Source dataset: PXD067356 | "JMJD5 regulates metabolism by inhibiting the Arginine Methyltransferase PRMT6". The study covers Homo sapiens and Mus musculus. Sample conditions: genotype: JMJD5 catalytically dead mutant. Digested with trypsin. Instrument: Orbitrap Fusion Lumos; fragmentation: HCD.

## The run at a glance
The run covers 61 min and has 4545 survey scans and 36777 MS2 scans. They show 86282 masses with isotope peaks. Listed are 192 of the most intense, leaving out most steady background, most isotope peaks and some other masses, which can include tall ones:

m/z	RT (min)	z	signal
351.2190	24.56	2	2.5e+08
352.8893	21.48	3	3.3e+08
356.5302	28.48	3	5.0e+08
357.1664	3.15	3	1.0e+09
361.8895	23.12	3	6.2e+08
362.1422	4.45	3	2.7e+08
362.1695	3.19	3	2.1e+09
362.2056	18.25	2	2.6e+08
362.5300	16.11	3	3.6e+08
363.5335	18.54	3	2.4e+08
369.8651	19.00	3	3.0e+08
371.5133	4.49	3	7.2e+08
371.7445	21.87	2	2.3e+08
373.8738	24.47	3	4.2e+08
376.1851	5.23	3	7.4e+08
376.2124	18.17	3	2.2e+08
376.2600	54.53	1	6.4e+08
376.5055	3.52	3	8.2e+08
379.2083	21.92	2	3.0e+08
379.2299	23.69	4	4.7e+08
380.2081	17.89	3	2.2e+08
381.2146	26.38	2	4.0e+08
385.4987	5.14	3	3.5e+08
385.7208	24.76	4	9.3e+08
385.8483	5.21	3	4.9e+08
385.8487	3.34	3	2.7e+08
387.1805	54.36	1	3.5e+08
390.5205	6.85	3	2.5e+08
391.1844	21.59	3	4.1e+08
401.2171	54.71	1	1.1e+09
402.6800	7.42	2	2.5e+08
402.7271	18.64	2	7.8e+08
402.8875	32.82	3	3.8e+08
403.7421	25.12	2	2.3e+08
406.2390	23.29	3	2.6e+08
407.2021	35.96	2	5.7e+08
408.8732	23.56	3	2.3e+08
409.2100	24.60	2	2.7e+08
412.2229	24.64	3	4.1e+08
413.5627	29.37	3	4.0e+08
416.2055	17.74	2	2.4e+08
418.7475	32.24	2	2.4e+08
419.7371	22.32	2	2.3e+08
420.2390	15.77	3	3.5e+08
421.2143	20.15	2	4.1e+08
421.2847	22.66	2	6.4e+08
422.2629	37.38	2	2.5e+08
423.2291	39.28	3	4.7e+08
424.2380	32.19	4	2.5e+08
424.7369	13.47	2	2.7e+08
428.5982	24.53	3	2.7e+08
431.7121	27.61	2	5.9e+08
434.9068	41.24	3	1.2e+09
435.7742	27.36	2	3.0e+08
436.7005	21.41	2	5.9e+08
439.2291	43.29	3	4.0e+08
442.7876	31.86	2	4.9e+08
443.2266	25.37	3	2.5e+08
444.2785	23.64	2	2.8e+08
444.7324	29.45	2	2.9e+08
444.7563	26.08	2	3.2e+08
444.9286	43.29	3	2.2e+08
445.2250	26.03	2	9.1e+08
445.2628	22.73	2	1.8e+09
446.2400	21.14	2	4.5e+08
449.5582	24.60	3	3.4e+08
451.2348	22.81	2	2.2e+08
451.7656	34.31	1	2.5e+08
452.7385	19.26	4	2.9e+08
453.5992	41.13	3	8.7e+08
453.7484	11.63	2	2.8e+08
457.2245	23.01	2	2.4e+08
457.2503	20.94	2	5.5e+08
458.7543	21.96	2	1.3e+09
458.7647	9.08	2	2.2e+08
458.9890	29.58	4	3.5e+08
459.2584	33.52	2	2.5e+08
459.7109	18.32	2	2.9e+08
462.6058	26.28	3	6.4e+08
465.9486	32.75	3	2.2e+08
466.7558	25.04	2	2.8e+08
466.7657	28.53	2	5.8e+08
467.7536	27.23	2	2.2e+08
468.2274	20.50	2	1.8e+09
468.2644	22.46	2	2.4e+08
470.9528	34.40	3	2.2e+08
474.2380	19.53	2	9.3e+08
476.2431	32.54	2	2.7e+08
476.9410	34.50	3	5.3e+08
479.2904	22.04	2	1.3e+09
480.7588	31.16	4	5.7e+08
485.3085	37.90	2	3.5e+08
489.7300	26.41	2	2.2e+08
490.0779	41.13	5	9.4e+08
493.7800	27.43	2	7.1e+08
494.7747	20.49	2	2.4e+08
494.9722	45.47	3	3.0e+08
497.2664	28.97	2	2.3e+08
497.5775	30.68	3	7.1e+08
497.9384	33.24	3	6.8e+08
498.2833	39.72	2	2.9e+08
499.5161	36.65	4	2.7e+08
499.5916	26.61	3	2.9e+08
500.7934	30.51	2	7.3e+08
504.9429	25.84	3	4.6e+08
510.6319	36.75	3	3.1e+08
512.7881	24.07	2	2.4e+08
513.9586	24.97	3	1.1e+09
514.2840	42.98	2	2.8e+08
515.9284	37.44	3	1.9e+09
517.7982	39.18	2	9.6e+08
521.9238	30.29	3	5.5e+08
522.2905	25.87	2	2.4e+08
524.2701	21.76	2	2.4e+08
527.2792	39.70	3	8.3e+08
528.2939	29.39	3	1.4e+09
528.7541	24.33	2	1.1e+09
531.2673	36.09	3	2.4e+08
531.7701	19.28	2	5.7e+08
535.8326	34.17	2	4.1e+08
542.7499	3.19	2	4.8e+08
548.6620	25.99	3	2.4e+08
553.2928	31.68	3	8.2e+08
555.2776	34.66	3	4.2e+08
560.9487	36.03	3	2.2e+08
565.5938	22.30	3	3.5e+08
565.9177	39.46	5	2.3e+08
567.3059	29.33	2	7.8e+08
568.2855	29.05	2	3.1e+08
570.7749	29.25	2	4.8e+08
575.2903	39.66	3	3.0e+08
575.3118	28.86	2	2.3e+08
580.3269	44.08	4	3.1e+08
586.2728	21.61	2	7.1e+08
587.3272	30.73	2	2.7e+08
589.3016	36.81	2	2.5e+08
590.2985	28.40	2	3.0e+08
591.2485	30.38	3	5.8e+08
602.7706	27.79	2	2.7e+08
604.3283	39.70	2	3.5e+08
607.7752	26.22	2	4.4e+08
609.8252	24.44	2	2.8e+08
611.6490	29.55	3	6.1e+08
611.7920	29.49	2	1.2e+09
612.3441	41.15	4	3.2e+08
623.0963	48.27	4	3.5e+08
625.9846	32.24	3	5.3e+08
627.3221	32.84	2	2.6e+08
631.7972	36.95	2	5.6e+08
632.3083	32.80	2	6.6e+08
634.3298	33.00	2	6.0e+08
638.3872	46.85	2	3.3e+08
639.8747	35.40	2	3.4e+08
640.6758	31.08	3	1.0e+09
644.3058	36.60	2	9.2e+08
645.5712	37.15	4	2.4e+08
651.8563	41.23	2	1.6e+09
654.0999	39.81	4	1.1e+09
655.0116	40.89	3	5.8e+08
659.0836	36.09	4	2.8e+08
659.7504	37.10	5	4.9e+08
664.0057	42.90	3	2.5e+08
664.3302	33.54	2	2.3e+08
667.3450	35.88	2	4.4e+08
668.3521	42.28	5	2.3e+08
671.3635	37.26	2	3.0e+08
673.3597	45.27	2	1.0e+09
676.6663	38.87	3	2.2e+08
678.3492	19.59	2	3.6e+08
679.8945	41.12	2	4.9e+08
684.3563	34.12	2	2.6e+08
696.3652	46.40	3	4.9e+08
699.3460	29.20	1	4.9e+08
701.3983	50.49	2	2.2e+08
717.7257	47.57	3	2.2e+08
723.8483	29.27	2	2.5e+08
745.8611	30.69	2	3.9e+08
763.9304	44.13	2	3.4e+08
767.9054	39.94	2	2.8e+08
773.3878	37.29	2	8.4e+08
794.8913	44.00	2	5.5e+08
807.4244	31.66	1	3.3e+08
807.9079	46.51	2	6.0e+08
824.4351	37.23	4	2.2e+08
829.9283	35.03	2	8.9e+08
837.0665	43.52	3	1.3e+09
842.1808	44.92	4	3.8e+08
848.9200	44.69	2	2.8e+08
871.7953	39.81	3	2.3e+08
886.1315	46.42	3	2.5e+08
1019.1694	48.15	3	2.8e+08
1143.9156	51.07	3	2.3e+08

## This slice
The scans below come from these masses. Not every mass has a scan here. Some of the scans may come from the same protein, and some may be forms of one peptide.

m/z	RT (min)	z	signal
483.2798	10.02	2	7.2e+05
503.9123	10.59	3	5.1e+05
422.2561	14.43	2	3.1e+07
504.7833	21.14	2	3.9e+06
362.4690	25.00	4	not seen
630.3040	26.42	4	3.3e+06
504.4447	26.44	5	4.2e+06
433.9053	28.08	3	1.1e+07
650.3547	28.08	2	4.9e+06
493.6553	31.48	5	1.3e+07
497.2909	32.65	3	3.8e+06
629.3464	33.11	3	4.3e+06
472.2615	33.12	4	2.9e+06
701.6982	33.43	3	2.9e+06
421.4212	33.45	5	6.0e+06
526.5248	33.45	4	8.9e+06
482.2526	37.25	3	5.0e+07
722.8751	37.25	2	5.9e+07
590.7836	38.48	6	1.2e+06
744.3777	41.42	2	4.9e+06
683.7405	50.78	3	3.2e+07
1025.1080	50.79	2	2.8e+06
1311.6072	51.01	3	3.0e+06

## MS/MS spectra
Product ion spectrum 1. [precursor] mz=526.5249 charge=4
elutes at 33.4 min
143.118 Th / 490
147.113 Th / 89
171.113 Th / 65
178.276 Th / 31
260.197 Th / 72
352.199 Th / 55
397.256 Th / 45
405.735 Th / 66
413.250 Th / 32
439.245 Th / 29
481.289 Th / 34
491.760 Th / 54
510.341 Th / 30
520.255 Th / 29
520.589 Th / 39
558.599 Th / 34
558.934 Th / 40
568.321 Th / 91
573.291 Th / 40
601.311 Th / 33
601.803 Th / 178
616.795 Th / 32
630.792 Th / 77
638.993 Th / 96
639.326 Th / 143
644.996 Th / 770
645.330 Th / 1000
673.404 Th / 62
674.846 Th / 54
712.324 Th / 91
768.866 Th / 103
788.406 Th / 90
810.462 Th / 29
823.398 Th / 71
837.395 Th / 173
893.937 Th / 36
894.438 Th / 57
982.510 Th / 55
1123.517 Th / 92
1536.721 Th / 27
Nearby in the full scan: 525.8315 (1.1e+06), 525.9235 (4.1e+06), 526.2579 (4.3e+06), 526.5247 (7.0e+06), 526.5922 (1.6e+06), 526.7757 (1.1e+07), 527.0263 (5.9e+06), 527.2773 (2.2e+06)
Interpreted peaks: y1 (147.113); y2 (260.197); y3 (397.256); y4 (510.341); y5 (673.404); y6 (810.462); y6^2+ (405.735); y8 (982.510); y8^2+ (491.760); y9^2+ (573.291); y10^2+ (601.803); y16^3+ (644.996); b2 (171.113); a2 (143.118); PRIN internal (481.289); PRINS internal (568.321); y16^3+ 13C (645.330)
What it could be:
#1 GIPRINSYGYGDHYIHIK - secure, 99%
From: DnaJ homolog subfamily A member 3, mitochondrial (DNAJA3, Q96EY1)

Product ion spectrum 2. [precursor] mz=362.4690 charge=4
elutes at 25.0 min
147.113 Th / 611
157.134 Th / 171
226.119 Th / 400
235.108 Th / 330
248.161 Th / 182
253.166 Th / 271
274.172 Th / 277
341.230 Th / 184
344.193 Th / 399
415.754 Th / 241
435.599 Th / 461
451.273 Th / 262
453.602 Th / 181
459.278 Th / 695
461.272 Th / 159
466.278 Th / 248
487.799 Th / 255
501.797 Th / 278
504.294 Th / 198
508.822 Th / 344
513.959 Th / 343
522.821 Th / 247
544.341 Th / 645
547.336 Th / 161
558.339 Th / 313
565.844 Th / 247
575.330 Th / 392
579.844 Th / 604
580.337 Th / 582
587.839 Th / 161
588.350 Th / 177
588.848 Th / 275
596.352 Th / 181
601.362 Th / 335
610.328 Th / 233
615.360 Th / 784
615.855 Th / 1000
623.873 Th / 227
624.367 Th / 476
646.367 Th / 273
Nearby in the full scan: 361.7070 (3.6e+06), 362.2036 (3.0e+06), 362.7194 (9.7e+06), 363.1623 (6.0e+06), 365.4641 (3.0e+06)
Interpreted peaks: y1 (147.113); y10^2+ (596.352); y11^3+ (435.599); y12^3+ (459.278); b5 (575.330); b6 (646.367); y10-17^2+ (587.839); a5 (547.336); ALR internal (341.230); ALRY internal (504.294)
What it could be:
#1 AALRYAAVRTLNK - secure, 99%
From: Coatomer subunit gamma-1 (COPG1, Q9Y678)

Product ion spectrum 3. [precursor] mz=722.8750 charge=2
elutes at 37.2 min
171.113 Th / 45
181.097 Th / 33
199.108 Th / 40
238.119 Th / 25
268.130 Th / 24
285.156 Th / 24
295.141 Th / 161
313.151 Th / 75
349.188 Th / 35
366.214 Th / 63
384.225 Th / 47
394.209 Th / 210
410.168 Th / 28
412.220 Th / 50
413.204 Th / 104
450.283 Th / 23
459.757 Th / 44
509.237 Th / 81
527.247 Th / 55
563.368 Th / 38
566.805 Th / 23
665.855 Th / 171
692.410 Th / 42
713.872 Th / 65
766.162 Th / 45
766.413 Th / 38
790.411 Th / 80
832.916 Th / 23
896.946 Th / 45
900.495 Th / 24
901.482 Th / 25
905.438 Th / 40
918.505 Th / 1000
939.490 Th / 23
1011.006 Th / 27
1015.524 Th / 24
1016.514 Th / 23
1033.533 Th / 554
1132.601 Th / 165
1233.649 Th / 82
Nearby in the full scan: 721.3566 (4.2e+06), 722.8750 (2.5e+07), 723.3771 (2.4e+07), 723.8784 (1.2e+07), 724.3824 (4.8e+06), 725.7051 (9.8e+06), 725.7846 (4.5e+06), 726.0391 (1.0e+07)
Interpreted peaks: y3 (450.283); y4 (563.368); y5 (692.410); y7 (918.505); y7^2+ (459.757); y8 (1033.533); y9 (1132.601); y9^2+ (566.805); y10 (1233.649); y11^2+ (665.855); b4 (313.151); b5 (412.220); b6 (527.247); y7-18 (900.495); y7-17 (901.482); y8-18 (1015.524); y8-17 (1016.514); b4-18 (295.141); b5-18 (394.209); b6-18 (509.237); a4 (285.156); a5 (384.225); p-18^2+ (713.872); PT-28 internal (171.113); PT-18 internal (181.097); PT internal (199.108); PTVD internal (413.204)
What it could be:
#1 GGPTVDPEELFRK - secure, 99%
From: DnaJ homolog subfamily A member 3, mitochondrial (DNAJA3, Q96EY1)

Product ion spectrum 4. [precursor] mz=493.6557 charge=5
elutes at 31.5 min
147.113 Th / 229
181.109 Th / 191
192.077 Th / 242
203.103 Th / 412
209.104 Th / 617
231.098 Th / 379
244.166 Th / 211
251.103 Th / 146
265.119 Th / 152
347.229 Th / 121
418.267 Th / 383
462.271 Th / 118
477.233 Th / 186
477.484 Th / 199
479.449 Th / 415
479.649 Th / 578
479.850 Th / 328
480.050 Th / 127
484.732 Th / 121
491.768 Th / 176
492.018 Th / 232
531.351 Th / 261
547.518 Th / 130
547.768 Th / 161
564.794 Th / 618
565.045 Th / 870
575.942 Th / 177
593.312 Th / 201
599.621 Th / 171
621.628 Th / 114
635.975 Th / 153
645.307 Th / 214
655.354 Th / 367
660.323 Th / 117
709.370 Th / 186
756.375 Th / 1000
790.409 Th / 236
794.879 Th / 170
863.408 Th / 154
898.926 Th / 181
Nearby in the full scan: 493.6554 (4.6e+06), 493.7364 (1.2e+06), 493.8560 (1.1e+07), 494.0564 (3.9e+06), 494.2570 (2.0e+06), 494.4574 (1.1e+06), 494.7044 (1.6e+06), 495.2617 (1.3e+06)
Interpreted peaks: y1 (147.113); y3 (347.229); y4 (418.267); y5 (531.351); y17^3+ (655.354); y20^5+ (479.449); b2 (209.104); b15^2+ (898.926); b15^3+ (599.621); b16^3+ (645.307); a2 (181.109); y20^5+ 13C (479.649); y20^5+ 13C2 (479.850); y20^5+ 13C3 (480.050)
What it could be:
#1 AHYEPADRAREVQWSHLASLK - probable, 90%
From: Isoform 5 of Mitogen-activated protein kinase kinase kinase kinase 4 (MAP4K4, O95819-5)

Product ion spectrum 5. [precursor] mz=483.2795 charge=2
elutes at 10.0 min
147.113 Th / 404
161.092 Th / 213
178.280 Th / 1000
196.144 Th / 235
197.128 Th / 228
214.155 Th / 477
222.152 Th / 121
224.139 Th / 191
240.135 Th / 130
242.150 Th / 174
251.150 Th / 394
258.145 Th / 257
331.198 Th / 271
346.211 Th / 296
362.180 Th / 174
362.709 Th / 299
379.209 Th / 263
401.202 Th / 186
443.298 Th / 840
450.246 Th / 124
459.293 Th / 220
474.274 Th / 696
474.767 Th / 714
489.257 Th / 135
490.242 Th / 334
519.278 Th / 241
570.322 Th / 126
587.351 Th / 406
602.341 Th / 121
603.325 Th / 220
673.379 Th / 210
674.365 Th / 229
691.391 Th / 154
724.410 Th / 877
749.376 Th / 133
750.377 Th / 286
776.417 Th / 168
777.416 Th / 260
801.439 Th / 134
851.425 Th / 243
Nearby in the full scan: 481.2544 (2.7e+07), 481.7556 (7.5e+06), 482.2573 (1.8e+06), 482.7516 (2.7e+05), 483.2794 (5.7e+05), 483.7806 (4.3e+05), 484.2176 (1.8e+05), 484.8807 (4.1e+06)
Interpreted peaks: y1 (147.113); y3 (346.211); y4 (459.293); y5 (587.351); y6 (724.410); y6^2+ (362.709); b2 (242.150); b3 (379.209); b6 (691.391); y2-17 (258.145); y5-17 (570.322); b2-18 (224.139); b3-17 (362.180); b4-18 (489.257); b4-17 (490.242); b5-18 (602.341); b5-17 (603.325); b6-18 (673.379); b6-17 (674.365); b7-18 (801.439); a2 (214.155); p-18^2+ (474.274); p-17^2+ (474.767); IH internal (251.150); HQIA internal (450.246)
What it could be:
#1 QIHQIAQK - secure, 99%
From: NF-kappa-B-repressing factor (NKRF, O15226)

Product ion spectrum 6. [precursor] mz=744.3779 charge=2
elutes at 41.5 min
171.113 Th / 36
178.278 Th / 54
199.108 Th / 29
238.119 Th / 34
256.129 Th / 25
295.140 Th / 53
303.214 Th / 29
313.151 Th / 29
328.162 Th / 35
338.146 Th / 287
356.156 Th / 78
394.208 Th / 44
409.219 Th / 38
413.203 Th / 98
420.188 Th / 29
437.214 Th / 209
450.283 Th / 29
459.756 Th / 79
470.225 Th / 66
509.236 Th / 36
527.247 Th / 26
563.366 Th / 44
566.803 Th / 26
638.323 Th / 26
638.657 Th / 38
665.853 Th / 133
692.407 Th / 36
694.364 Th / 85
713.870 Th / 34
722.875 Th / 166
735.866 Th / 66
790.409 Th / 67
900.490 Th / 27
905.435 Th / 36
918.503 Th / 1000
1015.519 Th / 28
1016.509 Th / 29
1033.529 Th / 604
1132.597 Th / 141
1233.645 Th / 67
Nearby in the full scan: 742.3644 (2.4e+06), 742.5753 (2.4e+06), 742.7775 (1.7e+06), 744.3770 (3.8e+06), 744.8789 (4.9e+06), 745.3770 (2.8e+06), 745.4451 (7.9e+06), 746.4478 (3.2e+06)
Relative to scan 3, the neutral mass is about 43.01 Da heavier. Recurring here: scan 3's y5, y7, y7^2+, y8, y9, y9^2+, y10 and y11^2+. Shifted by that mass: scan 3's b4 to 356.156.
Interpreted peaks: y2 (303.214); y3 (450.283); y4 (563.366); y5 (692.407); y7 (918.503); y7^2+ (459.756); y8 (1033.529); y9 (1132.597); y9^2+ (566.803); y10 (1233.645); y11^2+ (665.853); y12^2+ (694.364); b4 (356.156); y7-18 (900.490); y8-18 (1015.519); y8-17 (1016.509); b4-18 (338.146); b5-18 (437.214); a4 (328.162); p-17^2+ (735.866); PT-28 internal (171.113); PT internal (199.108); GPT-18 internal (238.119); GPT internal (256.129); PTVD internal (413.203)
What it could be:
#1 (+43.01)-GGPTVDPEELFRK - probable, 90%
From: DnaJ homolog subfamily A member 3, mitochondrial (DNAJA3, Q96EY1)

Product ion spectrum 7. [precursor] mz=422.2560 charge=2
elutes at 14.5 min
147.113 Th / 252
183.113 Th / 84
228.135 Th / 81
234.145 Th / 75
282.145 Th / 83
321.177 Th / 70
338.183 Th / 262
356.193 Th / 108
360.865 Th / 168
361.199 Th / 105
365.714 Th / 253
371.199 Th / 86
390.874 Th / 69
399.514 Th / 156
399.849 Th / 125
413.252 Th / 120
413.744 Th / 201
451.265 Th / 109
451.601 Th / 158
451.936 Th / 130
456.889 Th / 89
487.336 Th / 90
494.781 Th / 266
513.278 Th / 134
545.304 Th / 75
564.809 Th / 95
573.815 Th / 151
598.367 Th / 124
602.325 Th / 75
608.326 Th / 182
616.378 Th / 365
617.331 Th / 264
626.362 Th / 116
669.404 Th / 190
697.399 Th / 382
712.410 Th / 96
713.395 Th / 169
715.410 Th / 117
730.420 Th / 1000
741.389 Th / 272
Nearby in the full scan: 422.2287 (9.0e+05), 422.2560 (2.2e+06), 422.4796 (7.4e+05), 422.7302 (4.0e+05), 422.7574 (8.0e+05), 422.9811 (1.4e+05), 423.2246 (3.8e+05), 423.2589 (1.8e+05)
Interpreted peaks: y1 (147.113); y4 (487.336); y5 (616.378); y6 (730.420); y6^2+ (365.714); b2 (228.135); b4 (513.278); b5 (626.362); b6 (697.399); y5-18 (598.367); y6-18 (712.410); y6-17 (713.395); a6 (669.404); p-18^2+ (413.252); p-17^2+ (413.744)
What it could be:
#1 LNERLAK - secure, 99%
From: 60 kDa heat shock protein, mitochondrial (HSPD1, P10809)

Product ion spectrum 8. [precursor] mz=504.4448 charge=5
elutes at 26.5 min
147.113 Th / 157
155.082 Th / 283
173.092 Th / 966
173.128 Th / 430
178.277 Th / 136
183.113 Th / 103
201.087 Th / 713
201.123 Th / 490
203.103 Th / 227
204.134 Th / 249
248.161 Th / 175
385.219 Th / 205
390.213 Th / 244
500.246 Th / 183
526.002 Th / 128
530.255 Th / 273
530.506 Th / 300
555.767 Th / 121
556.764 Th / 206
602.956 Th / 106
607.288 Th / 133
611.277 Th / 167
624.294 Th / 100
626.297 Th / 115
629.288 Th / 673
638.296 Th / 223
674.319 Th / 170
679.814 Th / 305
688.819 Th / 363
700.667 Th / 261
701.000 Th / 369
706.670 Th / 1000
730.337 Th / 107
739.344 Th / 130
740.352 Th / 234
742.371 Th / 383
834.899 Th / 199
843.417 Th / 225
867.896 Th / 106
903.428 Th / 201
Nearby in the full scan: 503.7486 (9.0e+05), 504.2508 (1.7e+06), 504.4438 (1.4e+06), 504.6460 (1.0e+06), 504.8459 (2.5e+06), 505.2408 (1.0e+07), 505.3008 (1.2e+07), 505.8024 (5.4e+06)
Interpreted peaks: y1 (147.113); y2 (248.161); y3 (385.219); y4 (500.246); y5 (629.288); y6 (742.371); y7 (843.417); y14^2+ (834.899); y15^2+ (903.428); y17^3+ (674.319); y18^3+ (706.670); y19^3+ (740.352); b2 (201.087); y5-18 (611.277); a2 (173.092); VT-28 internal (173.128); VT-18 internal (183.113); VT internal (201.123)
What it could be:
#1 AEVTPSQHGNRTFSYTLEDHTK - secure, 99%
From: Kelch-like ECH-associated protein 1 (KEAP1, Q14145)

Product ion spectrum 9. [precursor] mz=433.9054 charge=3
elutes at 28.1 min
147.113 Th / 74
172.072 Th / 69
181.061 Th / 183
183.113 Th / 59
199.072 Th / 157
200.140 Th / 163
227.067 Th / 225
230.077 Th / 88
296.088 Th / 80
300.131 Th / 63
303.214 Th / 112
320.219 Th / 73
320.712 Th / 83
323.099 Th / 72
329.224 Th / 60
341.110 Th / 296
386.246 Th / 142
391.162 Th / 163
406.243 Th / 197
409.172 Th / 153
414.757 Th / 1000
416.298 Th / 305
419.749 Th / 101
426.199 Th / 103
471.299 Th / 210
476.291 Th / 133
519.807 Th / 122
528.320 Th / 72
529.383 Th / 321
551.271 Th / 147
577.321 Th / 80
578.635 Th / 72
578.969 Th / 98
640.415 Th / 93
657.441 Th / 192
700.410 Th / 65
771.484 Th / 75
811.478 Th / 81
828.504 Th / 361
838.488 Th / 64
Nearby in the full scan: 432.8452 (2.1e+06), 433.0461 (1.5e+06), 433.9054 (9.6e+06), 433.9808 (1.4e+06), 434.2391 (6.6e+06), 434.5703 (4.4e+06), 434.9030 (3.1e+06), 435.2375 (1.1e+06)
Interpreted peaks: y1 (147.113); y2 (303.214); y3 (416.298); y4 (529.383); y5 (657.441); y5^2+ (329.224); y6 (771.484); y6^2+ (386.246); y7 (828.504); y7^2+ (414.757); y8^2+ (471.299); y9^2+ (528.320); y3-17^2+ (200.140); y5-17 (640.415); y5-17^2+ (320.712); y7-17 (811.478); y7-17^2+ (406.243); y9-17^2+ (519.807); y10-17^2+ (577.321); b2-18 (227.067); b3-18 (341.110); GN internal (172.072); DN internal (230.077); GNQ internal (300.131)
What it could be:
#1 EDNIGNQLLRK - secure, 99%
From: NF-kappa-B-repressing factor (NKRF, O15226)

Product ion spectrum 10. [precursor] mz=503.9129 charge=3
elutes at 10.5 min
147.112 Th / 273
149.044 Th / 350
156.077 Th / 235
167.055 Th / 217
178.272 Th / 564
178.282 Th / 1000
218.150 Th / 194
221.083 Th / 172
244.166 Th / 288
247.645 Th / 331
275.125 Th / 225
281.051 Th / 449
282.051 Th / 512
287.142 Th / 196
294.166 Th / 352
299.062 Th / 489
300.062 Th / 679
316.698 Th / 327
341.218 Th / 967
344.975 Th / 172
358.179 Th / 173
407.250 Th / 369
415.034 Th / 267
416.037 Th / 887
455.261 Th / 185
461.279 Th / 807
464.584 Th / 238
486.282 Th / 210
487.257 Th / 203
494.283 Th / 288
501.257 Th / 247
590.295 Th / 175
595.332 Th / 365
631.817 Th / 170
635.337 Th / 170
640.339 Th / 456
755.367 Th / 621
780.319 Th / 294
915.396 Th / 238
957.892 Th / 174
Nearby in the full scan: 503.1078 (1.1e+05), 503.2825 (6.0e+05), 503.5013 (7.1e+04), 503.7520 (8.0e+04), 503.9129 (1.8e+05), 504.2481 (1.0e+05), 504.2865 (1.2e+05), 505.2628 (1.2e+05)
Interpreted peaks: y1 (147.112); y2 (244.166); y3 (341.218); y4 (455.261); y6 (640.339); y8 (915.396); b2 (294.166); b3 (407.250); b4 (494.283); b4^2+ (247.645); b5 (595.332); b6 (755.367)
What it could be:
#1 RHLSTC(+57.02)DGQNPPK - secure, 99%
From: NF-kappa-B-repressing factor (NKRF, O15226)

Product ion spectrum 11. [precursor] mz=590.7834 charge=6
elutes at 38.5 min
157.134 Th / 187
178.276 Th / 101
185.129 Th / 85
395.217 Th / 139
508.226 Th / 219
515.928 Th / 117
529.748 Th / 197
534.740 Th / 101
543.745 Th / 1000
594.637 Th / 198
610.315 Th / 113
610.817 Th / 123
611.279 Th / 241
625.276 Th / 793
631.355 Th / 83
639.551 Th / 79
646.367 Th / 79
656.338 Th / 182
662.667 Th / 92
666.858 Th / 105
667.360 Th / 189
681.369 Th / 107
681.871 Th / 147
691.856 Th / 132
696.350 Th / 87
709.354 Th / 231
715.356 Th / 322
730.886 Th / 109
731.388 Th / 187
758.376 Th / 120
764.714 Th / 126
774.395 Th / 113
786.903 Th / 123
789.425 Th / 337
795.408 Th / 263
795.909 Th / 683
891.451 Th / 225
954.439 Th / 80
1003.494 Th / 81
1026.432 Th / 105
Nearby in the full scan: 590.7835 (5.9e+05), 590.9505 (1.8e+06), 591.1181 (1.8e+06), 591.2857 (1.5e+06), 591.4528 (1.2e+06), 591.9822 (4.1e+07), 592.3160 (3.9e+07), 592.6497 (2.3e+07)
Interpreted peaks: y6 (789.425); y6^2+ (395.217); y12^2+ (774.395); y14^2+ (891.451); y14^3+ (594.637); y16^3+ (662.667); y17^3+ (696.350); y18^3+ (715.356); b9^2+ (508.226); b10^2+ (543.745); b11^2+ (625.276); b10-18^2+ (534.740)
What it could be:
#1 SSRHHHTDGAYFGTGFPHMLFMVHPEYRPK - probable, 90%
From: Casein kinase II subunit beta (CSNK2B, P67870)

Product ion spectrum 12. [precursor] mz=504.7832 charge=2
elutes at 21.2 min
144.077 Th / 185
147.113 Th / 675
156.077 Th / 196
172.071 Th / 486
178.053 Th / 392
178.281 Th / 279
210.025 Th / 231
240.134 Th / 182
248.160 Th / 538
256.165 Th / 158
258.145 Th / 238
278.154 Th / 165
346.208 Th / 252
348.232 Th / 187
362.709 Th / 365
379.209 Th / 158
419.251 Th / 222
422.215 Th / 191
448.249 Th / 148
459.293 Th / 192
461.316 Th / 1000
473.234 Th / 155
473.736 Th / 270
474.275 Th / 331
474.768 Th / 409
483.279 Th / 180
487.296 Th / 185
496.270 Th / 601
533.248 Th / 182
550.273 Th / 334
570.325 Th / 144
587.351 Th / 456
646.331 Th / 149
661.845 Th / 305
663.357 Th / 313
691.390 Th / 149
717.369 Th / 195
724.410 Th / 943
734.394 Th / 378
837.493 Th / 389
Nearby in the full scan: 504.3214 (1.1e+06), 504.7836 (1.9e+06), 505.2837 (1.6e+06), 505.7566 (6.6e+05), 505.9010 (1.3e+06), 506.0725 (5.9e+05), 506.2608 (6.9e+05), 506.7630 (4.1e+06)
Compared with scan 5, this peptide measures about 43.01 Da heavier. The peaks in common include scan 5's y1, y3, y4, y5, y6 and y6^2+. Moved by the same mass: that scan's b3 to 422.215, b6 to 734.394.
Interpreted peaks: y1 (147.113); y3 (346.208); y4 (459.293); y5 (587.351); y6 (724.410); y6^2+ (362.709); y7 (837.493); y7^2+ (419.251); b1 (172.071); b3 (422.215); b4 (550.273); b5 (663.357); b6 (734.394); y2-17 (258.145); y5-17 (570.325); b4-17 (533.248); b5-17 (646.331); b6-17 (717.369); a1 (144.077); p-17^2+ (496.270); IHQ internal (379.209)
What it could be:
#1 (+43.01)-QIHQIAQK - probable, 85%
From: NF-kappa-B-repressing factor (NKRF, O15226)

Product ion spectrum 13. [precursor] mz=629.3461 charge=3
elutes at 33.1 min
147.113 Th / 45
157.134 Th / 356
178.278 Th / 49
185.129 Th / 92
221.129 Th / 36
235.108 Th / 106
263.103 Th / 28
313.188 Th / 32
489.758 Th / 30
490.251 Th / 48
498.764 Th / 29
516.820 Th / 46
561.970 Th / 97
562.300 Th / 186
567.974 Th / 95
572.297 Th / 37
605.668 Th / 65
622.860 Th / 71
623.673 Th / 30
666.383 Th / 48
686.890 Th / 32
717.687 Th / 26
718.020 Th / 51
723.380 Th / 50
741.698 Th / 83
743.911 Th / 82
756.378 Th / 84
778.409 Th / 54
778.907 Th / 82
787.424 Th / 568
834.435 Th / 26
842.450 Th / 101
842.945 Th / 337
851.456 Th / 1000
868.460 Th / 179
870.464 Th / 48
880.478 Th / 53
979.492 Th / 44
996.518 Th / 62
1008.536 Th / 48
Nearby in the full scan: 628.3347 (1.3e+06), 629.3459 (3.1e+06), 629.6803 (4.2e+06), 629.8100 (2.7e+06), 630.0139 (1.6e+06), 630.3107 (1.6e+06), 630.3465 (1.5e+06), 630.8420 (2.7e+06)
Interpreted peaks: y1 (147.113); y8^2+ (516.820); y10^2+ (622.860); y11^2+ (686.890); y12^2+ (743.911); y13^2+ (787.424); y14^2+ (851.456); y14^3+ (567.974); y15^3+ (605.668); b2 (185.129); b3 (313.188); b15^2+ (870.464); y13-17^2+ (778.907); y14-18^2+ (842.450); y14-17^2+ (842.945); a2 (157.134); p-17^3+ (623.673)
What it could be:
#1 AIQSNQPDRALRFLEK - probable, 90%
From: DnaJ homolog subfamily B member 12 (DNAJB12, Q9NXW2)

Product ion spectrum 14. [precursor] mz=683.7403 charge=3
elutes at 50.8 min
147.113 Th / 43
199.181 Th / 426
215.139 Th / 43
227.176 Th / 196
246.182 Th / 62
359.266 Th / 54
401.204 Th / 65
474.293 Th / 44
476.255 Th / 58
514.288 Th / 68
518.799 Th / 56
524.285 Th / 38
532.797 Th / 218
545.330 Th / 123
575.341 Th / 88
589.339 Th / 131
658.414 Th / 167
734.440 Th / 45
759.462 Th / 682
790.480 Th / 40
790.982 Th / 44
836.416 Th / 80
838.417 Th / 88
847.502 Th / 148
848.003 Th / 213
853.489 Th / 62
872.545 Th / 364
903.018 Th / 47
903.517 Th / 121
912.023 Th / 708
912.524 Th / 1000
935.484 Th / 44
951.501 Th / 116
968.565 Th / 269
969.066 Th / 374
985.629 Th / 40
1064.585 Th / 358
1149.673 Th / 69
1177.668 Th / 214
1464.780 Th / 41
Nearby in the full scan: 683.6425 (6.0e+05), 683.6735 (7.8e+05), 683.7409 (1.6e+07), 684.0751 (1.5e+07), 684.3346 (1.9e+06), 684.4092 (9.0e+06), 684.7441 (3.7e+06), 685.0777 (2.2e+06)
Interpreted peaks: y1 (147.113); y2 (246.182); y3 (359.266); y4 (474.293); y5 (545.330); y6 (658.414); y7 (759.462); y8 (872.545); y9 (985.629); y15^2+ (790.480); y16^2+ (847.502); y17^2+ (912.023); y18^2+ (968.565); b2 (227.176); b8 (853.489); b10 (1064.585); b10^2+ (532.797); b11 (1177.668); b11^2+ (589.339); y17-18^2+ (903.018); y17-17^2+ (903.517); b10-17^2+ (524.285); a2 (199.181); a11 (1149.673); IT internal (215.139); TLAD internal (401.204); y15^2+ 13C (790.982); y16^2+ 13C (848.003); y17^2+ 13C (912.524); y18^2+ 13C (969.066)
What it could be:
#1 ILENLRGGPNIITLADIVK - secure, 99%
From: Casein kinase II subunit alpha (CSNK2A1, P68400) (or a close relative)

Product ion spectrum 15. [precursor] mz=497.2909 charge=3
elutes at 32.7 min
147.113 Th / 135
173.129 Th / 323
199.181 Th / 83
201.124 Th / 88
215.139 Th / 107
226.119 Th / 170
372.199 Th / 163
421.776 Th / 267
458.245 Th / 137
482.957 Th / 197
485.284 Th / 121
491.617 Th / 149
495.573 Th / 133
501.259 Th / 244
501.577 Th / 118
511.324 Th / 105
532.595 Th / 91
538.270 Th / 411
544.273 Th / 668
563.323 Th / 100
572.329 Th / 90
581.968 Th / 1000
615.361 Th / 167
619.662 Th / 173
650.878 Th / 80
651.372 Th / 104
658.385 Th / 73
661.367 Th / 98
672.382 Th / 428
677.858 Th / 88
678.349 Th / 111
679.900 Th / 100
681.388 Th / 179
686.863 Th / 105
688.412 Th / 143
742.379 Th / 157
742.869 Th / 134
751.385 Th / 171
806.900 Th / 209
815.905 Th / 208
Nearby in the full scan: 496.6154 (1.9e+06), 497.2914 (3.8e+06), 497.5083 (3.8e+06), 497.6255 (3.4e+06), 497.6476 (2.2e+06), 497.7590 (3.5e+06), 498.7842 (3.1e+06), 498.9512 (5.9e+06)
Interpreted peaks: none made
What it could be: unidentified

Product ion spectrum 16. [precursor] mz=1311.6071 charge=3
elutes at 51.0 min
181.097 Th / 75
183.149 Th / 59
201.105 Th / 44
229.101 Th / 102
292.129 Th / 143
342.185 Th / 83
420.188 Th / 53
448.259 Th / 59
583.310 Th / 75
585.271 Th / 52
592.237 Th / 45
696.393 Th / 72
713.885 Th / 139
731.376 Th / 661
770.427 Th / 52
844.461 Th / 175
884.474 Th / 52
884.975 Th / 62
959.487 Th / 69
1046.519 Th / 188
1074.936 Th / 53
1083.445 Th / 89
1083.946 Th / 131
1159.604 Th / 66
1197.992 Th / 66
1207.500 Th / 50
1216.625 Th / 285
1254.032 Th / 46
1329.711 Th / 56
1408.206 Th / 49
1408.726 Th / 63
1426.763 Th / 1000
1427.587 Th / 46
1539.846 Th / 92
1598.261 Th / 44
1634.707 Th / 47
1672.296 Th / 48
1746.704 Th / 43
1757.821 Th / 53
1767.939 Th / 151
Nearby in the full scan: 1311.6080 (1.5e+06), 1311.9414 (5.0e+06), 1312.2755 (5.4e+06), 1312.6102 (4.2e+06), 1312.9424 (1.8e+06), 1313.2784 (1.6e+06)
Interpreted peaks: y4 (448.259); y7 (731.376); y8 (844.461); y9 (959.487); y10 (1046.519); y11 (1159.604); y12 (1216.625); y13 (1329.711); y14 (1426.763); y14^2+ (713.885); y15 (1539.846); y15^2+ (770.427); y17 (1767.939); y17^2+ (884.474); b2 (292.129); b3 (420.188); b5 (592.237); b13 (1634.707); b17^2+ (1083.445); b20^2+ (1254.032); b17-17^2+ (1074.936); PM-28 internal (201.105); PM internal (229.101); PML internal (342.185); PIGLSD internal (583.310); PGEAMV internal (585.271); y17^2+ 13C (884.975); b17^2+ 13C (1083.946)
What it could be:
#1 YQQGDFGYC(+57.02)PRVYC(+57.02)ENQPMLPIGLSDIPGEAMVK - probable, 90%
From: Casein kinase II subunit beta (CSNK2B, P67870)

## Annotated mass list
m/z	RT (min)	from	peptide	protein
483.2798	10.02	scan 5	QIHQIAQK	NKRF
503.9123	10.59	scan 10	RHLSTC(+57.02)DGQNPPK	NKRF
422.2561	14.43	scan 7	LNERLAK	HSPD1
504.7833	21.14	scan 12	(+43.01)-QIHQIAQK	NKRF
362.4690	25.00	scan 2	AALRYAAVRTLNK	COPG1
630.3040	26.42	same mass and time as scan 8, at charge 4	AEVTPSQHGNRTFSYTLEDHTK	KEAP1
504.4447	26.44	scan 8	AEVTPSQHGNRTFSYTLEDHTK	KEAP1
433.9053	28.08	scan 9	EDNIGNQLLRK	NKRF
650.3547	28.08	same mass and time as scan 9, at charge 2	EDNIGNQLLRK	NKRF
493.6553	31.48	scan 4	AHYEPADRAREVQWSHLASLK	MAP4K4
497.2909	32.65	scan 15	no label	-
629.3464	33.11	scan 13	AIQSNQPDRALRFLEK	DNAJB12
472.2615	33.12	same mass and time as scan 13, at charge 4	AIQSNQPDRALRFLEK	DNAJB12
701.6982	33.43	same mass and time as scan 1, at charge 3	GIPRINSYGYGDHYIHIK	DNAJA3
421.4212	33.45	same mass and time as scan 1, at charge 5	GIPRINSYGYGDHYIHIK	DNAJA3
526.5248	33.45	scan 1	GIPRINSYGYGDHYIHIK	DNAJA3
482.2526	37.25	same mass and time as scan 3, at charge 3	GGPTVDPEELFRK	DNAJA3
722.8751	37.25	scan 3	GGPTVDPEELFRK	DNAJA3
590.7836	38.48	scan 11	SSRHHHTDGAYFGTGFPHMLFMVHPEYRPK	CSNK2B
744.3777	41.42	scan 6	(+43.01)-GGPTVDPEELFRK	DNAJA3
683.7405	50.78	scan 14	ILENLRGGPNIITLADIVK	CSNK2A1 (or a close relative)
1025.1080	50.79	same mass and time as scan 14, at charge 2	ILENLRGGPNIITLADIVK	CSNK2A1 (or a close relative)
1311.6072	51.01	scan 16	YQQGDFGYC(+57.02)PRVYC(+57.02)ENQPMLPIGLSDIPGEAMVK	CSNK2B

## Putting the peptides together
- Scans 1, 3 and 6: 2 peptides of DnaJ homolog subfamily A member 3, mitochondrial (DNAJA3, Q96EY1). These scans cover residues 176-188 and 392-409 of its 480 residues.
- Scans 5, 9, 10 and 12: 3 peptides of NF-kappa-B-repressing factor (NKRF, O15226). These scans cover residues 32-44, 551-561 and 635-642 of its 690 residues.
- Scans 11 and 16: 2 peptides of Casein kinase II subunit beta (CSNK2B, P67870). These scans cover residues 101-134 and 148-177 of its 215 residues.